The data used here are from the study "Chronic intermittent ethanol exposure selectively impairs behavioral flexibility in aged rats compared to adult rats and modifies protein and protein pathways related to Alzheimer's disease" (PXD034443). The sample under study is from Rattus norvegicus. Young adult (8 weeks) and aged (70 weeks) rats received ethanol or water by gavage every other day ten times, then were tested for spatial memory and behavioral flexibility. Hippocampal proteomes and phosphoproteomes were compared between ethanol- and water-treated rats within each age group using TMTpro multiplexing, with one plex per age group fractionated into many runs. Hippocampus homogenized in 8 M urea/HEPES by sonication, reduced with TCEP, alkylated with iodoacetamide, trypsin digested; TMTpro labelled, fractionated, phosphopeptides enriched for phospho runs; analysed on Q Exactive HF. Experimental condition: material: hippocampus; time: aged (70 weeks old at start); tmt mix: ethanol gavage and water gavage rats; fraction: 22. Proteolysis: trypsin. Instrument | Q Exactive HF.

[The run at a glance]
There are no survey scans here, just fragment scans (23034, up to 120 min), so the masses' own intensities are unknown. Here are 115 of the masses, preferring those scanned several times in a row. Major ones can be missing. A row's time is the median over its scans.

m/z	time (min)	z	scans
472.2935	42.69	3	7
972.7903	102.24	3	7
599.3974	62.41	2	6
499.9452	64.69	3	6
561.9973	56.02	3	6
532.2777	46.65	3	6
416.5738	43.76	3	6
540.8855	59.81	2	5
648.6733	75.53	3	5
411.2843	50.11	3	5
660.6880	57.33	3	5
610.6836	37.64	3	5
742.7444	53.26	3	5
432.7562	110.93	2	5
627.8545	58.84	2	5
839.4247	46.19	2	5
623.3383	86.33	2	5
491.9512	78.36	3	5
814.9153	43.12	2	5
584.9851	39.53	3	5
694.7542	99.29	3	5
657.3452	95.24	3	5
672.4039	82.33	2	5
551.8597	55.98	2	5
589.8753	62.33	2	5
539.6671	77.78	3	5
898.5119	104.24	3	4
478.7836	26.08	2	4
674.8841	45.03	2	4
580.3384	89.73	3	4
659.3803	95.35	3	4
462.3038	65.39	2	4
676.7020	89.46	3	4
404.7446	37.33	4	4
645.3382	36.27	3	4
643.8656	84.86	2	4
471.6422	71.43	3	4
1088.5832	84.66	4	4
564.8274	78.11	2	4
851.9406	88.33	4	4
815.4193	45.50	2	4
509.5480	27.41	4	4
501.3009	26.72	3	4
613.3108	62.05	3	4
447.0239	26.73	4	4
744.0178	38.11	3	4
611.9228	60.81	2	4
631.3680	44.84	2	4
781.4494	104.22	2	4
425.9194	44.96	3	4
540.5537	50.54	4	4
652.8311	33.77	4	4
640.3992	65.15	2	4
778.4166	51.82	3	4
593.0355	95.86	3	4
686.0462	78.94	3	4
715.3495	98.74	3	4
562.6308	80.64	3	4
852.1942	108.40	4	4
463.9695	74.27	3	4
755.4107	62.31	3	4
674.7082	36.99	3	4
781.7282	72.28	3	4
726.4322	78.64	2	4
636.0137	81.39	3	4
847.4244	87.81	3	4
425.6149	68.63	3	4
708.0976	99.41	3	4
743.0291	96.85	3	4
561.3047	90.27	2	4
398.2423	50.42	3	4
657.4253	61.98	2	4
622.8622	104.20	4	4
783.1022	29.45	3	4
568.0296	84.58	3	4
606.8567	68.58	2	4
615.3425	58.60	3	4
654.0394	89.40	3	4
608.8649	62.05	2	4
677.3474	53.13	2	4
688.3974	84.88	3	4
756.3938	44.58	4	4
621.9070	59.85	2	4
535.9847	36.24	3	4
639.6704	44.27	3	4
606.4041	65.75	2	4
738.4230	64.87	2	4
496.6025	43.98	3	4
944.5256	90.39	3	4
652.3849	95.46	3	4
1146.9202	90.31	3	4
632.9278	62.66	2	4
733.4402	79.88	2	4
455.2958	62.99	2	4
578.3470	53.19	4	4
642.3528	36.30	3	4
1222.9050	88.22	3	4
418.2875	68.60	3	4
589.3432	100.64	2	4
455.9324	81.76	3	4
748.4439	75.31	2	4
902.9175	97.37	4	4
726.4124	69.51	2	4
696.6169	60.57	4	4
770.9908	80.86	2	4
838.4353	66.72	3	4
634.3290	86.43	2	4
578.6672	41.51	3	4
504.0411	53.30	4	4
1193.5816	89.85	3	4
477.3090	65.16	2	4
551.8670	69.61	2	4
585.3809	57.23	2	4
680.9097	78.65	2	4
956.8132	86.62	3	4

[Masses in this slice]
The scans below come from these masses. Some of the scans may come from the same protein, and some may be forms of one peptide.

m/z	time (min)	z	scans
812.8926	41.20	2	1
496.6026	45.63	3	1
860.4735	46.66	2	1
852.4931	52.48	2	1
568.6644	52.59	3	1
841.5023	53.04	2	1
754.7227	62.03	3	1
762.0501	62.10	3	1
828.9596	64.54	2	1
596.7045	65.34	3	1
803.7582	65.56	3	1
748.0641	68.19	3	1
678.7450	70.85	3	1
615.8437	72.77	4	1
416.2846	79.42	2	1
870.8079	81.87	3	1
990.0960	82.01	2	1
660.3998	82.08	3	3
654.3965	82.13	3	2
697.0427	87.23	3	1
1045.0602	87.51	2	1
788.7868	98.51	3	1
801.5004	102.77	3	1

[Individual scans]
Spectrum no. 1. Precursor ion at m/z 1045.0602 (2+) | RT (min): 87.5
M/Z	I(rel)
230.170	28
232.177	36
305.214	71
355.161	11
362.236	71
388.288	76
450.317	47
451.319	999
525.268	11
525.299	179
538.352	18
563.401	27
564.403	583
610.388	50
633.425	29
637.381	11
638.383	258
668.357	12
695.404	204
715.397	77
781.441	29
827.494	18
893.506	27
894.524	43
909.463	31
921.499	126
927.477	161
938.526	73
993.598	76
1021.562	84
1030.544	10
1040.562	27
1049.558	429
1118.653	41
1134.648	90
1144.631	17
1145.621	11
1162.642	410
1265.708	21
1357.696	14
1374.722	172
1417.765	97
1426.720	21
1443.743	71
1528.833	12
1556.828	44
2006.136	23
Explained peaks:
305.214  intact tag
355.161  int PEQ
362.236  b1
451.319  y1
525.299  b2
564.403  y2
610.388  a3
638.383  b3
695.404  b4
715.397  y3
893.506  a6
909.463  y5-18
921.499  b6
927.477  y5
1021.562  a7
1040.562  y6
1049.558  b7
1134.648  a8
1144.631  b8-18
1145.621  b8-17
1162.642  b8
1357.696  b10-17
1374.722  b10
Match: (+304.21)-GYLGPEQLPDC(+47.98)LK(+304.21)
Estimated probability: 90%
Not ruled out: none
Source protein: Malate dehydrogenase, mitochondrial (Mdh2, P04636)

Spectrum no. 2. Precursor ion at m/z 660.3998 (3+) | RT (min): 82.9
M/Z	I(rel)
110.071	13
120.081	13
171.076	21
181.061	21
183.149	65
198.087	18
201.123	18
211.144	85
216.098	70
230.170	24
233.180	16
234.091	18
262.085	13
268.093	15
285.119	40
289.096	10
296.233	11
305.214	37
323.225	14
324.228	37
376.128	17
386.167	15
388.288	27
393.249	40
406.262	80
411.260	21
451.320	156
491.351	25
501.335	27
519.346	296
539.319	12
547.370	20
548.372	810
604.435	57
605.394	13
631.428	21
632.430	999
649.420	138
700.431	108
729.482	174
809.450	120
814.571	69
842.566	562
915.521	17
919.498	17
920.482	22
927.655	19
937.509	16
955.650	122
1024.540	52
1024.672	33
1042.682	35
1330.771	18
Explained peaks:
183.149  int IP-28
198.087  int SQ-18
201.123  int IS
211.144  int IP
216.098  int SQ
234.091  int C(+57.02)T-28
262.085  int C(+57.02)T
289.096  int QC(+57.02)
305.214  intact tag
324.228  int IIP
376.128  int SQC(+57.02)
406.262  b1
411.260  int PLIS
451.320  y1
491.351  a2
501.335  b2-18
519.346  b2
539.319  int PLISQ
548.372  y2
604.435  a3
632.430  b3
649.420  y3
729.482  b4
809.450  y4
814.571  a5
842.566  b5
919.498  y5-18
920.482  y5-17
927.655  a6
937.509  y5
955.650  b6
1024.540  y6
1024.672  b7-18
1042.682  b7
1330.771  b9
Match: (+304.21)-TIIPLISQC(+57.02)TPK(+304.21)
Estimated probability: 99%
Not ruled out: none
Source protein: Malate dehydrogenase, mitochondrial (Mdh2, P04636)

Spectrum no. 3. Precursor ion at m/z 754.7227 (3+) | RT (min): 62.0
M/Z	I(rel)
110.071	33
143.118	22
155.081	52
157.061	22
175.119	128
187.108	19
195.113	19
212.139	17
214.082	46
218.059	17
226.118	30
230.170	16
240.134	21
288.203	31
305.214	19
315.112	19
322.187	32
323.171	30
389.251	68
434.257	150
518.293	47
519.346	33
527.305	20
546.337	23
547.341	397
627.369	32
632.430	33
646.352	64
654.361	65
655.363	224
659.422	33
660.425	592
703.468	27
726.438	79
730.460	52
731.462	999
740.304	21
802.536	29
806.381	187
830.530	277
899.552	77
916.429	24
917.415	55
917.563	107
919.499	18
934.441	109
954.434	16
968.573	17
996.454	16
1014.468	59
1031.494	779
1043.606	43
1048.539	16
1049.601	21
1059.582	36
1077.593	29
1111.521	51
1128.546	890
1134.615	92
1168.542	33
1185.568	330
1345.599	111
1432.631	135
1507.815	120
Explained peaks:
155.081  int GP
175.119  y1
187.108  int VS
195.113  int PP
218.059  int C(+57.02)G
226.118  int PQ
288.203  y2
305.214  intact tag
315.112  int C(+57.02)GP
323.171  int PPQ
389.251  y3
434.257  b1
518.293  y4
519.346  a2
547.341  b2
632.430  a3
646.352  y5
660.425  b3
703.468  a4
731.462  b4
740.304  int PPQC(+57.02)QE
802.536  a5
806.381  y6
830.530  b5
899.552  b6-18
916.429  y7-18
917.415  y7-17
917.563  b6
934.441  y7
1014.468  y8-17
1031.494  y8
1049.601  a7
1059.582  b7-18
1077.593  b7
1111.521  y9-17
1128.546  y9
1134.615  b8
1168.542  y10-17
1185.568  y10
1345.599  y11
1432.631  y12
Match: (+304.21)-EIIAVSC(+57.02)GPPQC(+57.02)QETIR
Estimated probability: 99%
Not ruled out: none
Source protein: Electron transfer flavoprotein subunit beta (Etfb, Q68FU3)

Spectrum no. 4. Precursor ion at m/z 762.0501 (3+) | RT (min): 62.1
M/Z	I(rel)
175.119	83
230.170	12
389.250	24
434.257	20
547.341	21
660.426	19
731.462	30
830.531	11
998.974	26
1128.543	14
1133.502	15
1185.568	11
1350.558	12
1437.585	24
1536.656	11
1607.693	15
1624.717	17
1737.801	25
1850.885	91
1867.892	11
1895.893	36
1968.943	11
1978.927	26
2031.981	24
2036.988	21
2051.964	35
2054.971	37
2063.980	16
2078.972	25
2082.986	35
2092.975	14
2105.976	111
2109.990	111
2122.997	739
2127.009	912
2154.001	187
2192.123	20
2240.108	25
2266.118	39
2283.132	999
Explained peaks: no ion series assigned
Match: not identified

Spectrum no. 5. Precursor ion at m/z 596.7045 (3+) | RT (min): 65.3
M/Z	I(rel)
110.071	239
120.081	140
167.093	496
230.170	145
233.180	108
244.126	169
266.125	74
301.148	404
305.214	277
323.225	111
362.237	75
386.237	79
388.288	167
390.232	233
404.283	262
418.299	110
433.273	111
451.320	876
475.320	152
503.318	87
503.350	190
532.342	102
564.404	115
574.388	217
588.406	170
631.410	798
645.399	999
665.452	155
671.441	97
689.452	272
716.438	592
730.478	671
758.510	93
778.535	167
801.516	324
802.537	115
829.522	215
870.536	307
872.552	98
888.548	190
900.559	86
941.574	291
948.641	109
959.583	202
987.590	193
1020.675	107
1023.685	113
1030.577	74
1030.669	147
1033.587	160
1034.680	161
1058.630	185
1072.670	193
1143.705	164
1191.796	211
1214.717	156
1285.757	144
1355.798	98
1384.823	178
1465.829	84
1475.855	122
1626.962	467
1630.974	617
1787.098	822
Explained peaks:
110.071  Imm-H
266.125  int AH(+57.02)
305.214  intact tag
404.283  b1
451.320  y1
503.350  b2
574.388  b3
631.410  b4
645.399  y2
716.438  y3
730.478  b5
801.516  b6
829.522  y4
870.536  b7-18
888.548  b7
900.559  y5
941.574  b8-18
959.583  b8
987.590  y6
1058.630  y7
1072.670  b9
1143.705  b10
1214.717  y9
1285.757  y10
1384.823  y11
Match: (+304.21)-VVAGVASALAH(+57.02)K(+304.21)
Estimated probability: 90%
Not ruled out: none
Source protein: Hemoglobin subunit beta-1 (Hbb, P02091) (or a close relative)

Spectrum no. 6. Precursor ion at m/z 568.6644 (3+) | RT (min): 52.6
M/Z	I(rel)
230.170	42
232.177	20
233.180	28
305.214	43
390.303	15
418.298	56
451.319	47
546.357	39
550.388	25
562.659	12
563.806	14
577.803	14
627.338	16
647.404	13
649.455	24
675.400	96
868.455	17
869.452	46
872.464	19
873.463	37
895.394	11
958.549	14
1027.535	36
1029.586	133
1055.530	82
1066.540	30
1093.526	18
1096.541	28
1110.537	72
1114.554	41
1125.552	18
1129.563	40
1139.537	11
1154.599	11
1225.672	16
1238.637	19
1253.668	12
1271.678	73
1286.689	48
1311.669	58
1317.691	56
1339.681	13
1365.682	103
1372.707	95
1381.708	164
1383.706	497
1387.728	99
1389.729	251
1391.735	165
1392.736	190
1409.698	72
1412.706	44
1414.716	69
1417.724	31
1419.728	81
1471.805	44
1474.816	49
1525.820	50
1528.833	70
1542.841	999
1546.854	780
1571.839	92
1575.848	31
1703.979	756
Explained peaks:
305.214  intact tag
390.303  a1
418.298  b1
451.319  y1
546.357  b2
550.388  y2
562.659  precursor-18^3
647.404  a3
649.455  y3
675.400  b3
958.549  y6
1027.535  a7
1029.586  y7
1055.530  b7
1154.599  b8
1225.672  a9
1253.668  b9
1286.689  y9
1703.979  precursor
Match: (+304.21)-IQEAGTEVVK(+304.21) with a sodium ion in place of a proton (+21.982 Da) (unlocalised)
Estimated probability: 40%
Not ruled out: none
Source protein: Malate dehydrogenase, mitochondrial (Mdh2, P04636), if the peptide is right

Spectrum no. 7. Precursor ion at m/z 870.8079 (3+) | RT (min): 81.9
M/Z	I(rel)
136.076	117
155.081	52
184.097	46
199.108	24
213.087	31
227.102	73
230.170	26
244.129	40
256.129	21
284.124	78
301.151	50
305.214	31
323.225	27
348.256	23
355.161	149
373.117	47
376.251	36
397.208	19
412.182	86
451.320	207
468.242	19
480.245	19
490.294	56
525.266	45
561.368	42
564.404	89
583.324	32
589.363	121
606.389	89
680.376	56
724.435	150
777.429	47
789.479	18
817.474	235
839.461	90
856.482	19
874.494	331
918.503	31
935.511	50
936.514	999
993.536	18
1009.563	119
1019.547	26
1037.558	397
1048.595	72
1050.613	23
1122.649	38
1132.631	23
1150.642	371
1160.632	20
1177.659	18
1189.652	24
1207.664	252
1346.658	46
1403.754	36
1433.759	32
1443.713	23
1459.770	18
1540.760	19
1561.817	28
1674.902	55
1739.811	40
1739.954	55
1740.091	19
Explained peaks:
136.076  Imm-Y
155.081  int GP
199.108  int PE-28
213.087  int PD
227.102  int PE
284.124  int GPE
305.214  intact tag
348.256  a1
355.161  int PEQ
373.117  int PDC(+57.02)
376.251  b1
397.208  int LGPE
412.182  int GPEQ
451.320  y1
468.242  int PEQL
490.294  b2
561.368  a3
564.404  y2
589.363  b3
724.435  y3
789.479  a4
817.474  b4
839.461  y4
856.482  b5-18
874.494  b5
918.503  y5-18
936.514  y5
1009.563  a6
1019.547  b6-18
1037.558  b6
1122.649  a7
1132.631  b7-18
1150.642  b7
1160.632  y7-17
1177.659  y7
1189.652  b8-18
1207.664  b8
1403.754  y9
1433.759  b10
1561.817  b11
1674.902  b12
Match: (+304.21)-ANVK(+100.02)GYLGPEQLPDC(+57.02)LK(+304.21)
Estimated probability: 90%
Not ruled out: none
Source protein: Malate dehydrogenase, mitochondrial (Mdh2, P04636)

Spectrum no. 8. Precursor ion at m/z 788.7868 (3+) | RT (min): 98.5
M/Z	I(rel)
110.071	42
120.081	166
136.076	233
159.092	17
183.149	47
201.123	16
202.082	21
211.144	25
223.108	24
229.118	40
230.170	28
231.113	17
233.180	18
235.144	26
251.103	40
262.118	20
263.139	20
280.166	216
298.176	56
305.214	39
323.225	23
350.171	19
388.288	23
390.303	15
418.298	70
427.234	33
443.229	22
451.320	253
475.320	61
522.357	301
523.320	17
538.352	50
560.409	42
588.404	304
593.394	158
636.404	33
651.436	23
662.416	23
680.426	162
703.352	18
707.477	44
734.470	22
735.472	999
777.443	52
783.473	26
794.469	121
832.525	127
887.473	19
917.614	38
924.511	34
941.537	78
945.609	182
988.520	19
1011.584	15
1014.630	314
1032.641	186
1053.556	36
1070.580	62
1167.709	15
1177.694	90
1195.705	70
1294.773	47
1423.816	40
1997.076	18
Explained peaks:
120.081  Imm-F
136.076  Imm-Y
183.149  int PI-28
201.123  int IS
202.082  int NS
211.144  int PI
223.108  int SY-28
229.118  int VE
235.144  int YV-28
251.103  int SY
262.118  int FN
263.139  int YV
280.166  int PIS-18
298.176  int PIS
305.214  intact tag
350.171  int SYV
390.303  a1
418.298  b1
451.320  y1
475.320  b2
522.357  y2
560.409  a3
588.404  b3
593.394  y3
662.416  y4-18
680.426  y4
707.477  a4
735.472  b4
777.443  y5-17
794.469  y5
832.525  b5
917.614  a6
924.511  y6-17
941.537  y6
945.609  b6
1014.630  b7-18
1032.641  b7
1053.556  y7-17
1070.580  y7
1167.709  a8
1177.694  b8-18
1195.705  b8
1294.773  b9
1423.816  b10
Match: (+304.21)-IGIFPISYVEFNSAAK(+304.21)
Estimated probability: 99%
Not ruled out: none
Source protein: E3 ubiquitin-protein ligase SH3RF1 (Sh3rf1, Q71F54)

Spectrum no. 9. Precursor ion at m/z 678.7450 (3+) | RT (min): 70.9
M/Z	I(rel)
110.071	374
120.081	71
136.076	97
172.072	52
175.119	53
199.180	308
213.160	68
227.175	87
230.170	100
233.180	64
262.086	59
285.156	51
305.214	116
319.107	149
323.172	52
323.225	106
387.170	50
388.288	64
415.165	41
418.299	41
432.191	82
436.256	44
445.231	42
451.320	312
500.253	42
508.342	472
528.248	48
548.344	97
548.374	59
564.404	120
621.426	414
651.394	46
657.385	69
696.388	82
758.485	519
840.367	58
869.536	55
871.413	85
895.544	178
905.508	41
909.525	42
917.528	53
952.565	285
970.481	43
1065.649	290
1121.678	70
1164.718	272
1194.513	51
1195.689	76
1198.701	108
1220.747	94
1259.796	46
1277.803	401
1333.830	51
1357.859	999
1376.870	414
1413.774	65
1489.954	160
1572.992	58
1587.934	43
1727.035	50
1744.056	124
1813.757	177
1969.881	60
Explained peaks:
110.071  Imm-H
172.072  int GN
199.180  a2
213.160  int IV
227.175  b2
262.086  int NM(+15.99)
285.156  int LGN
305.214  intact tag
319.107  int GNM(+15.99)
432.191  int LGNM(+15.99)
445.231  int LGHH
451.320  y1
508.342  y2
528.248  b5-17
621.426  y3
758.485  y4
895.544  y5
952.565  y6
1065.649  y7
1121.678  b11-18
1164.718  y8
1277.803  y9
1376.870  y10
1489.954  y11
1572.992  y12-64
1744.056  y14-64
Match: LLGNM(+15.99)IVIVLGHHLGK(+304.21)
Estimated probability: 99%
Not ruled out: none
Source protein: Hemoglobin subunit beta-1 (Hbb, P02091) (or a close relative)

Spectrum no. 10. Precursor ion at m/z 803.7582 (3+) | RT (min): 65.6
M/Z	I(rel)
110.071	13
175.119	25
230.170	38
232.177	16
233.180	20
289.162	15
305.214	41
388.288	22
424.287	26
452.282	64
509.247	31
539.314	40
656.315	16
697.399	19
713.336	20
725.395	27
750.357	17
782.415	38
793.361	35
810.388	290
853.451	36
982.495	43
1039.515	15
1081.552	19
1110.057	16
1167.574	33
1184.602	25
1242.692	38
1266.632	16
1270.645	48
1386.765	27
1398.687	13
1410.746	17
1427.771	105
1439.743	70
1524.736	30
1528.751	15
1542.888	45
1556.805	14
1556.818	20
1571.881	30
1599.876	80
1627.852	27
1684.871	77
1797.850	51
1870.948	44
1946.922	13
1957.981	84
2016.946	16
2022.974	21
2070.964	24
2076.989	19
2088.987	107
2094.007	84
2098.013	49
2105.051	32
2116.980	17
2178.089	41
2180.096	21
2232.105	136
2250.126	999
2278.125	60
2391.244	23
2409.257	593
Explained peaks:
175.119  y1
289.162  y3
305.214  intact tag
424.287  a1
452.282  b1
509.247  y5
539.314  b2
656.315  y6
697.399  a3
713.336  y7
725.395  b3
782.415  b4
793.361  y8-17
810.388  y8
853.451  b5
982.495  b6
1039.515  b7
1167.574  b8
1242.692  y9
1410.746  y11-17
1427.771  y11
1556.818  y12
1571.881  a9
1599.876  b9
1627.852  y13
1684.871  y14
1870.948  y15
1957.981  y16
2409.257  precursor
Match: (+304.21)-FSWGAEGQK(+304.21)PGFGYGGR
Estimated probability: 99%
Not ruled out: none
Source protein: Myelin basic protein (Mbp, P02688)

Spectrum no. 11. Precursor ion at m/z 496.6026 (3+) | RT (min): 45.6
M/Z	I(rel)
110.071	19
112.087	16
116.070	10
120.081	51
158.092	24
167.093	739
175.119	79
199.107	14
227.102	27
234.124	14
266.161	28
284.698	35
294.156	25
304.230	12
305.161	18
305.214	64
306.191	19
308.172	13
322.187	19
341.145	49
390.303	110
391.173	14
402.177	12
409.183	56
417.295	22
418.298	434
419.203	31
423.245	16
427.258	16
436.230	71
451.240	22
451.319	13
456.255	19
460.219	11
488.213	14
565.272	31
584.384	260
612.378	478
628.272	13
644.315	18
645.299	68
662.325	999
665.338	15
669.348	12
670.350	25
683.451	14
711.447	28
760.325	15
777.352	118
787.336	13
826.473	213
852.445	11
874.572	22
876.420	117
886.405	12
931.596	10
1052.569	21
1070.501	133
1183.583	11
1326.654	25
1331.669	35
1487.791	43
Explained peaks:
110.071  Imm-H
112.087  Imm-R-17
120.081  Imm-F
158.092  y1-17
175.119  y1
199.107  int PE-28
227.102  int PE
266.161  int H(+57.02)V-28
294.156  int H(+57.02)V
305.161  y2-17
305.214  intact tag
322.187  y2
341.145  int PEN
390.303  a1
409.183  int H(+57.02)VD
418.298  b1
419.203  y3-17
436.230  y3
488.213  int PENF
565.272  y4
584.384  a2
612.378  b2
644.315  y5-18
645.299  y5-17
662.325  y5
683.451  a3
711.447  b3
760.325  y6-17
777.352  y6
826.473  b4
876.420  y7
1052.569  b6
1070.501  y8
1487.791  precursor
Match: (+304.21)-LH(+57.02)VDPENFR
Estimated probability: 90%
Not ruled out: none
Source protein: Hemoglobin subunit beta-1 (Hbb, P02091) (or a close relative)

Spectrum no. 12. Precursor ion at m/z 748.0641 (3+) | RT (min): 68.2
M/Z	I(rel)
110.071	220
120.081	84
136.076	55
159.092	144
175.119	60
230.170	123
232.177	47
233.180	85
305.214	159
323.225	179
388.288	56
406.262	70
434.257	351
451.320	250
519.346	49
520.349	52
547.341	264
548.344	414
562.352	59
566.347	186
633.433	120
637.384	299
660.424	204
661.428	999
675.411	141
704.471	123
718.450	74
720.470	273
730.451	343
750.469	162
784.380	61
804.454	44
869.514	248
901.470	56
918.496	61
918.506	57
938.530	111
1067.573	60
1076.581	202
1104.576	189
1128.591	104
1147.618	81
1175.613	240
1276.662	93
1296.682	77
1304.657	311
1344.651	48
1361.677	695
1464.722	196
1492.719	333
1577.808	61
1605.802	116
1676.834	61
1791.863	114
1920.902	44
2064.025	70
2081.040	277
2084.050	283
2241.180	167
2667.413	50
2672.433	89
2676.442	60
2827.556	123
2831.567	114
Explained peaks:
159.092  Imm-W
305.214  intact tag
451.320  y1
566.347  y2
637.384  y3
675.411  b3
750.469  y4
804.454  b4
901.470  b5-17
918.496  b5
938.530  y6
1067.573  y7
1076.581  a6
1104.576  b6
1147.618  a7
1175.613  b7
1276.662  a8
1304.657  b8
1344.651  b9-17
1361.677  b9
1464.722  a10
1492.719  b10
1577.808  a11
1605.802  b11
1676.834  b12
1791.863  b13
Match: (+304.21)-RVDENWAEGMLADK(+304.21)
Estimated probability: 99%
Not ruled out: none
Source protein: E3 ubiquitin-protein ligase SH3RF1 (Sh3rf1, Q71F54)

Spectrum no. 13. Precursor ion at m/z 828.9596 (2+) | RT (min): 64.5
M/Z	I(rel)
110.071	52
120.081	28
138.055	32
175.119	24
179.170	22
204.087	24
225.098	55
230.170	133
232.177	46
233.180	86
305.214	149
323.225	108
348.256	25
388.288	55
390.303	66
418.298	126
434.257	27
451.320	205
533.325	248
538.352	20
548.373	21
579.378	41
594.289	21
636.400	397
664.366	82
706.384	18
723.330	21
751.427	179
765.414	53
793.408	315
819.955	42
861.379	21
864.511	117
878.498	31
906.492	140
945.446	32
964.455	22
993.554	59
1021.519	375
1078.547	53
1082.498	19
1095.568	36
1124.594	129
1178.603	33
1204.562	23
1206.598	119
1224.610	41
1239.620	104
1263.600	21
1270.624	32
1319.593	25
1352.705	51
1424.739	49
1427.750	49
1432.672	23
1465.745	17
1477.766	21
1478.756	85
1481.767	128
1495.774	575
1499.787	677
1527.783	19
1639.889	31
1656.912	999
Explained peaks:
305.214  intact tag
390.303  a1
418.298  b1
451.320  y1
533.325  b2
579.378  y2
636.400  y3
664.366  b3
751.427  y4
765.414  a4
793.408  b4
819.955  precursor-18^2
864.511  y5
878.498  a5
906.492  b5
993.554  y6
1021.519  b6
1078.547  b7
1124.594  y7
1178.603  a8
1206.598  b8
1239.620  y8
1656.912  precursor
Match: (+304.21)-LDMEIDGQK(+304.21)
Estimated probability: 99%
Not ruled out: none
Source protein: SWI/SNF-related matrix-associated actin-dependent regulator of chromatin subfamily B member 1 (Smarcb1, A0ABK0KYM1)

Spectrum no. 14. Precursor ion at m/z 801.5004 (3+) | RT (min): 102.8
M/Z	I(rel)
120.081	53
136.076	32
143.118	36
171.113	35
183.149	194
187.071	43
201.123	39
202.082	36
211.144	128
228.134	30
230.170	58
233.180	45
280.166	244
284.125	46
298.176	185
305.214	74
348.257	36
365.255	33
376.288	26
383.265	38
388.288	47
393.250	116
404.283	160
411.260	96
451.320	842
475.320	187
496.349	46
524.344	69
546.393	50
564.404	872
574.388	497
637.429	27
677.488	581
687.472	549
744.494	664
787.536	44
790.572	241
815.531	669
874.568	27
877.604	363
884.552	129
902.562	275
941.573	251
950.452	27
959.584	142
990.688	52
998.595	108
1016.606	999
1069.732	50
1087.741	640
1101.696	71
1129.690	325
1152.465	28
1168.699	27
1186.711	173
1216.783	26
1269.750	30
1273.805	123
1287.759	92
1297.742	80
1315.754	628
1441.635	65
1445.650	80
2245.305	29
Explained peaks:
143.118  int AV-28
171.113  int AV
183.149  int PL-28
187.071  int GQ(+0.98)
201.123  int LS
202.082  int SGG
211.144  int PL
228.134  int GGI
280.166  int PLS-18
284.125  int GQ(+0.98)P
298.176  int PLS
305.214  intact tag
376.288  a1
404.283  b1
411.260  int PLSL
451.320  y1
475.320  b2
524.344  int PLSLL
546.393  a3
564.404  y2
574.388  b3
637.429  int PLSLLL
677.488  y3
687.472  b4
744.494  b5
787.536  a6
790.572  y4
815.531  b6
874.568  a7
877.604  y5
884.552  b7-18
902.562  b7
941.573  b8-18
959.584  b8
990.688  y6
998.595  b9-18
1016.606  b9
1069.732  y7-18
1087.741  y7
1101.696  a10
1129.690  b10
1168.699  b11-18
1186.711  b11
1216.783  y8
1273.805  y9
1287.759  a12
1297.742  b12-18
1315.754  b12
Match: (+304.21)-VAVLGASGGIGQ(+0.98)PLSLLLK(+304.21)
Estimated probability: 99%
Not ruled out: none
Source protein: Malate dehydrogenase, mitochondrial (Mdh2, P04636)

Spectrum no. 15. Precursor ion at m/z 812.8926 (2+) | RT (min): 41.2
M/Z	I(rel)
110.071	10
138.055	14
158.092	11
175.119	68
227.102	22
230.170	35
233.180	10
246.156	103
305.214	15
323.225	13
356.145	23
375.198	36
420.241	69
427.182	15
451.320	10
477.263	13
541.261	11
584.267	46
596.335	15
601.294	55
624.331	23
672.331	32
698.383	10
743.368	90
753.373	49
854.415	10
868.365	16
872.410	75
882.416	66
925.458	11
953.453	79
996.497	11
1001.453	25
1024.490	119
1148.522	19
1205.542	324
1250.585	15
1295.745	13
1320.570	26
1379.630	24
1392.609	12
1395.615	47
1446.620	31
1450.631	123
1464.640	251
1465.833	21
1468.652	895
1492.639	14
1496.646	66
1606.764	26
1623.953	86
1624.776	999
Explained peaks:
158.092  y1-17
175.119  y1
246.156  y2
305.214  intact tag
356.145  int PEE
375.198  y3
420.241  b1
427.182  int APEE
477.263  b2
584.267  y5-17
596.335  a3
601.294  y5
624.331  b3
672.331  y6
743.368  y7
753.373  b4
854.415  a5
872.410  y8
882.416  b5
925.458  a6
953.453  b6
996.497  a7
1001.453  y9
1024.490  b7
1148.522  y10
1205.542  y11
1250.585  b9
1379.630  b10
1624.776  precursor
Match: (+304.21)-DGFEEAAPEEAR
Estimated probability: 99%
Not ruled out: none
Source protein: Chloride intracellular channel protein 6 (Clic6, Q811Q2)

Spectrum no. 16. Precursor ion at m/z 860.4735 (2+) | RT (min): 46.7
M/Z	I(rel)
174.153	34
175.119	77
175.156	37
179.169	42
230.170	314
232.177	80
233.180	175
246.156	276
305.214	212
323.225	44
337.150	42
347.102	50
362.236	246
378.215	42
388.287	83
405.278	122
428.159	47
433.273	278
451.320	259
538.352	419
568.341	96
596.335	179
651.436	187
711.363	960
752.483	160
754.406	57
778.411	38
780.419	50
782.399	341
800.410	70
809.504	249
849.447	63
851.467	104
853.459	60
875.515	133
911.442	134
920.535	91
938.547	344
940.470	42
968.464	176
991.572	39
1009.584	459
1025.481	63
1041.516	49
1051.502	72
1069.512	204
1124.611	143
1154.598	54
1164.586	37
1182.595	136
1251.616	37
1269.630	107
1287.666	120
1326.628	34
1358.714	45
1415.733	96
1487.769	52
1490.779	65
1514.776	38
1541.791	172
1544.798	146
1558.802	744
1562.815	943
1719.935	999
Explained peaks:
305.214  intact tag
362.236  b1
405.278  a2
433.273  b2
451.320  y1
538.352  y2
568.341  a3
596.335  b3
651.436  y3
711.363  b4
752.483  y4
754.406  a5
782.399  b5
809.504  y5
851.467  precursor-18^2
911.442  b6
920.535  y6-18
938.547  y6
940.470  a7
968.464  b7
991.572  y7-18
1009.584  y7
1041.516  a8
1051.502  b8-18
1069.512  b8
1124.611  y8
1154.598  a9
1164.586  b9-18
1182.595  b9
1251.616  b10-18
1269.630  b10
1287.666  y9
1358.714  y10
1719.935  precursor
Match: (+304.21)-GAYDAQ(+0.98)GTLSK(+304.21)
Estimated probability: 99%
Not ruled out: none
Source protein: Myelin basic protein (Mbp, P02688)

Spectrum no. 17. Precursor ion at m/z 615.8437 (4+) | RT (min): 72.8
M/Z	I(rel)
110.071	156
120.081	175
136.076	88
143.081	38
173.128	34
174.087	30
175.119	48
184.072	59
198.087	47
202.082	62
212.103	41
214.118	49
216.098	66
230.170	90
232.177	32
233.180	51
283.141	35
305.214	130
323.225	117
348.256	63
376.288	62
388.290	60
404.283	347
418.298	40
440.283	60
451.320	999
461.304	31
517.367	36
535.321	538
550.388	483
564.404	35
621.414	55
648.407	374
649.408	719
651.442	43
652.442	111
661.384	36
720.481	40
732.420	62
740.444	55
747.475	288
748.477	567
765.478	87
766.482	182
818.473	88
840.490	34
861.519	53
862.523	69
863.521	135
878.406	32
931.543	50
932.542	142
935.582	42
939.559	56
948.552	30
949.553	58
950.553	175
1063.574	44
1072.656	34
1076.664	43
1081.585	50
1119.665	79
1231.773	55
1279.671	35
Explained peaks:
110.071  Imm-H
175.119  y1
305.214  intact tag
740.444  y7
840.490  b5
939.559  b6
950.553  y9-17
1279.671  y12-17
Match: (+304.21)-GIHVEVPGAEAENLGPLQVAR
Estimated probability: 60%
Not ruled out: none
Source protein: Electron transfer flavoprotein subunit beta (Etfb, Q68FU3), if the peptide is right
Likely also present: (+304.21)-VMLVNSMNTVK(+304.21) (3+, m/z 615.36): y1 451.320, b2 535.321, y2 550.388, b3 648.407, b4 747.475, y4 765.478, b5 861.519, b6 948.552

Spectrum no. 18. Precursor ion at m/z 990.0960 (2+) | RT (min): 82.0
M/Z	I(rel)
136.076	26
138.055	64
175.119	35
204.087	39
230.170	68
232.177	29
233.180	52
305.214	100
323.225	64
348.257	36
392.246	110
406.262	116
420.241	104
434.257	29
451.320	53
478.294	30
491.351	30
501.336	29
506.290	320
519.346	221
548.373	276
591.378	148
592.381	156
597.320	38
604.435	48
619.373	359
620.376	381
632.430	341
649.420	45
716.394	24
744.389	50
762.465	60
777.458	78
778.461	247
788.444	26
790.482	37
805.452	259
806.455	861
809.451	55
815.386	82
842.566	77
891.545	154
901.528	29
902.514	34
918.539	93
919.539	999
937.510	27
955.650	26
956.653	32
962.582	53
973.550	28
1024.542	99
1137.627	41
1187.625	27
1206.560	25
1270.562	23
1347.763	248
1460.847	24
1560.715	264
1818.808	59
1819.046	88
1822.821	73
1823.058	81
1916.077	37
The same neutral mass as scan 2, in a different charge state. Recurring here: scan 2's b5, b6, y1, y2, y3, y4, y5 and y6.
Explained peaks:
305.214  intact tag
406.262  b1
451.320  y1
491.351  a2
501.336  b2-18
519.346  b2
548.373  y2
604.435  a3
632.430  b3
649.420  y3
778.461  y11-18^2
809.451  y4
842.566  b5
937.510  y5
955.650  b6
1024.542  y6
1137.627  y7
1347.763  y9
1460.847  y10
Match: (+304.21)-TIIPLISQC(+57.02)TPK(+304.21)
Estimated probability: 99%
Not ruled out: none
Source protein: Malate dehydrogenase, mitochondrial (Mdh2, P04636)

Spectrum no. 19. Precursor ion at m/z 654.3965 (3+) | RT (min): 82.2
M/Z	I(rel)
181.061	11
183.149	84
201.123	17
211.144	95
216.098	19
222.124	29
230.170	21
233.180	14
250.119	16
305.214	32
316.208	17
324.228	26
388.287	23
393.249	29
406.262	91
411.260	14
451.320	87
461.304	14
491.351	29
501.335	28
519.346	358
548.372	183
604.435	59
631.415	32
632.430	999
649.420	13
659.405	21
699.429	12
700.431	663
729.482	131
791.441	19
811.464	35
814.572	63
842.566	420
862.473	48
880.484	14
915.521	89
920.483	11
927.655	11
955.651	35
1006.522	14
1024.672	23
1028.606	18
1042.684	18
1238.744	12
Explained peaks:
183.149  int IP-28
201.123  int IS
211.144  int IP
216.098  int SQ
305.214  intact tag
316.208  y3^2
324.228  int IIP
406.262  b1
411.260  int PLIS
451.320  y1
491.351  a2
501.335  b2-18
519.346  b2
548.372  y2
604.435  a3
631.415  y3
632.430  b3
729.482  b4
791.441  y4
814.572  a5
842.566  b5
927.655  a6
955.651  b6
1006.522  y6
1024.672  b7-18
1042.684  b7
Match: (+304.21)-TIIPLISQC(+57.02)T(-18.01)PK(+304.21)
Estimated probability: 45%
Not ruled out: (+304.21)-TIIPLIS(-18.01)QC(+57.02)TPK(+304.21), probability 40%
The peaks do not settle the modification site.
Source protein: Malate dehydrogenase, mitochondrial (Mdh2, P04636)

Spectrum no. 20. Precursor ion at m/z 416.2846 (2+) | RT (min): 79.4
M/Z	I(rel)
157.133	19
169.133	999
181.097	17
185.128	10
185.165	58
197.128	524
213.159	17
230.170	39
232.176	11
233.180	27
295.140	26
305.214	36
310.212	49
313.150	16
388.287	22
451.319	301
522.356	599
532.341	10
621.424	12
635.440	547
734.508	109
Explained peaks: no ion series assigned
Match: no peptide assigned

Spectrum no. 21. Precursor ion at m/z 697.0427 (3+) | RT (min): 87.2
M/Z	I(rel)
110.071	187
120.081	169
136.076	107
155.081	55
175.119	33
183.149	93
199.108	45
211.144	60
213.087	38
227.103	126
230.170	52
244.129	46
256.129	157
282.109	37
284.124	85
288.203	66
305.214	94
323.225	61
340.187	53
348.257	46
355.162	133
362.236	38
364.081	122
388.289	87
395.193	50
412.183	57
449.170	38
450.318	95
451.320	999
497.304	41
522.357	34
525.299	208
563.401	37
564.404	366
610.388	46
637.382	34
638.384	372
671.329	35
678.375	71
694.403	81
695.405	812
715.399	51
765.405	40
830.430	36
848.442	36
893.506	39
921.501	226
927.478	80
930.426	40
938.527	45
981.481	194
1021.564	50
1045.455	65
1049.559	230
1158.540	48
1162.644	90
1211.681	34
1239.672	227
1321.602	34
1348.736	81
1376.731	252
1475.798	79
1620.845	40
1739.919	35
Same neutral mass as scan 1, at another charge and at about the same time. Recurring here: scan 1's b4, b6, b7, b8, y1, y2, y3 and y5.
Explained peaks:
136.076  Imm-Y
155.081  int GP
183.149  int LP-28
199.108  int PE-28
211.144  int LP
213.087  int PD
227.103  int PE
284.124  int GPE
305.214  intact tag
355.162  int PEQ
362.236  b1
364.081  int PDC(+47.98)
412.183  int GPEQ
451.320  y1
497.304  a2
525.299  b2
564.404  y2
610.388  a3
638.384  b3
695.405  b4
715.399  y3
830.430  y4
893.506  a6
921.501  b6
927.478  y5
1021.564  a7
1049.559  b7
1162.644  b8
Match: (+304.21)-GYLGPEQLPDC(+47.98)LK(+304.21)
Estimated probability: 90%
Not ruled out: none
Source protein: Malate dehydrogenase, mitochondrial (Mdh2, P04636)

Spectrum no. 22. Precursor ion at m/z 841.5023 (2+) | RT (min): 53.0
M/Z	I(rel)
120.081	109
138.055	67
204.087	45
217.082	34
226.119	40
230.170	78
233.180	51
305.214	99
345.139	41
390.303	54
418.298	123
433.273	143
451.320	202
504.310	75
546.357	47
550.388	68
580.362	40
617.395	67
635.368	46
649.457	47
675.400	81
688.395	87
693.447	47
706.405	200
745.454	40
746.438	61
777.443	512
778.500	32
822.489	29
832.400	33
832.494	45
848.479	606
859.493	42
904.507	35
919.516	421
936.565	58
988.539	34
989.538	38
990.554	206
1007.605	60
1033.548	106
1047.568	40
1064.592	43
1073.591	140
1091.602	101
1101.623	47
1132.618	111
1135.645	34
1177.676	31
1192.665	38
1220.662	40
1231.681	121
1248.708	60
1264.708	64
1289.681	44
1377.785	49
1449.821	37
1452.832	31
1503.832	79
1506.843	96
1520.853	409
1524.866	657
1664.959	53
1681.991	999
Explained peaks:
305.214  intact tag
390.303  a1
418.298  b1
451.320  y1
504.310  y7^2
546.357  b2
550.388  y2
649.457  y3
675.400  b3
746.438  b4
778.500  y4
832.494  precursor-18^2
904.507  b6
936.565  y6
1007.605  y7
1033.548  b7
1132.618  b8
1231.681  b9
1264.708  y9
1681.991  precursor
Match: (+304.21)-IQEAGTEVVK(+304.21)
Estimated probability: 99%
Not ruled out: none
Source protein: Malate dehydrogenase, mitochondrial (Mdh2, P04636)

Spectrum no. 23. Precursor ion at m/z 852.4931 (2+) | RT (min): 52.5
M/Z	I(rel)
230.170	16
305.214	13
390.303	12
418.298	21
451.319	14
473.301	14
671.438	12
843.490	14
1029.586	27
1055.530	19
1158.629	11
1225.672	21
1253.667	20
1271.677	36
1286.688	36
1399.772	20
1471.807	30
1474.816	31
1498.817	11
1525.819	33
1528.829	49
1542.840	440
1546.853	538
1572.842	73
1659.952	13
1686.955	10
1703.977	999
Explained peaks:
305.214  intact tag
390.303  a1
418.298  b1
451.319  y1
843.490  precursor-18^2
1029.586  y7
1055.530  b7
1158.629  y8
1225.672  a9
1253.667  b9
1286.688  y9
1703.977  precursor
Match: (+304.21)-IQEAGTEVVK(+304.21) with a sodium ion in place of a proton (+21.982 Da) (unlocalised)
Estimated probability: 40%
Not ruled out: none
Source protein: Malate dehydrogenase, mitochondrial (Mdh2, P04636), if the peptide is right

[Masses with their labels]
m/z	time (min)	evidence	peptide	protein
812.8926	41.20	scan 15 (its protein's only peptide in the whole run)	(+304.21)-DGFEEAAPEEAR	Clic6 (rests on one peptide)
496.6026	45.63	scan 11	(+304.21)-LH(+57.02)VDPENFR	Hbb (or a close relative)
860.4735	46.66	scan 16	(+304.21)-GAYDAQ(+0.98)GTLSK(+304.21)	Mbp
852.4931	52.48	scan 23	(+304.21)-IQEAGTEVVK(+304.21) and a sodium ion in place of a proton (+21.982 Da), position not fixed by the fragments (only a guess)	Mdh2, if the peptide is right
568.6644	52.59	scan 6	(+304.21)-IQEAGTEVVK(+304.21) with a sodium ion in place of a proton (+21.982 Da) (unlocalised) (only a guess)	Mdh2, if the peptide is right
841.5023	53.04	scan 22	(+304.21)-IQEAGTEVVK(+304.21)	Mdh2
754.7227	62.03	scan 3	(+304.21)-EIIAVSC(+57.02)GPPQC(+57.02)QETIR	Etfb
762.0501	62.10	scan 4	unlabelled	-
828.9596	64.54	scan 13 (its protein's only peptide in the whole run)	(+304.21)-LDMEIDGQK(+304.21)	Smarcb1 (rests on one peptide)
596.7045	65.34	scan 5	(+304.21)-VVAGVASALAH(+57.02)K(+304.21)	Hbb (or a close relative)
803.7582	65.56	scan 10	(+304.21)-FSWGAEGQK(+304.21)PGFGYGGR	Mbp
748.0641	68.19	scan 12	(+304.21)-RVDENWAEGMLADK(+304.21)	Sh3rf1
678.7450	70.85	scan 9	LLGNM(+15.99)IVIVLGHHLGK(+304.21)	Hbb (or a close relative)
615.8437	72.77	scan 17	(+304.21)-GIHVEVPGAEAENLGPLQVAR (uncertain)	Etfb, if the peptide is right
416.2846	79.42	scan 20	unlabelled	-
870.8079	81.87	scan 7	(+304.21)-ANVK(+100.02)GYLGPEQLPDC(+57.02)LK(+304.21)	Mdh2
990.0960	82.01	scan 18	(+304.21)-TIIPLISQC(+57.02)TPK(+304.21)	Mdh2
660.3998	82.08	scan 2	(+304.21)-TIIPLISQC(+57.02)TPK(+304.21)	Mdh2
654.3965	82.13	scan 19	(+304.21)-TIIPLISQC(+57.02)T(-18.01)PK(+304.21) (site uncertain)	Mdh2
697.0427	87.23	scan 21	(+304.21)-GYLGPEQLPDC(+47.98)LK(+304.21)	Mdh2
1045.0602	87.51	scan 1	(+304.21)-GYLGPEQLPDC(+47.98)LK(+304.21)	Mdh2
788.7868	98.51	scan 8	(+304.21)-IGIFPISYVEFNSAAK(+304.21)	Sh3rf1
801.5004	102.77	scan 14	(+304.21)-VAVLGASGGIGQ(+0.98)PLSLLLK(+304.21)	Mdh2

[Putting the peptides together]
- Scans 1, 2, 7, 14, 18, 19, 21 and 22: 5 peptides of Malate dehydrogenase, mitochondrial (Mdh2, P04636). These scans cover residues 27-45, 75-91, 204-215 and 230-239 of its 338 residues. Scans 6 and 23 may belong here too.
- Scans 5, 9 and 11: 3 peptides of Hemoglobin subunit beta-1 (Hbb, P02091). These scans cover residues 97-121 and 134-145 of its 147 residues. Each could also come from a close relative.
- Scans 8 and 12: 2 peptides of E3 ubiquitin-protein ligase SH3RF1 (Sh3rf1, Q71F54). These scans cover residues 232-261 of its 894 residues.
- Scans 10 and 16: 2 peptides of Myelin basic protein (Mbp, P02688). These scans cover residues 138-154 and 167-177 of its 195 residues.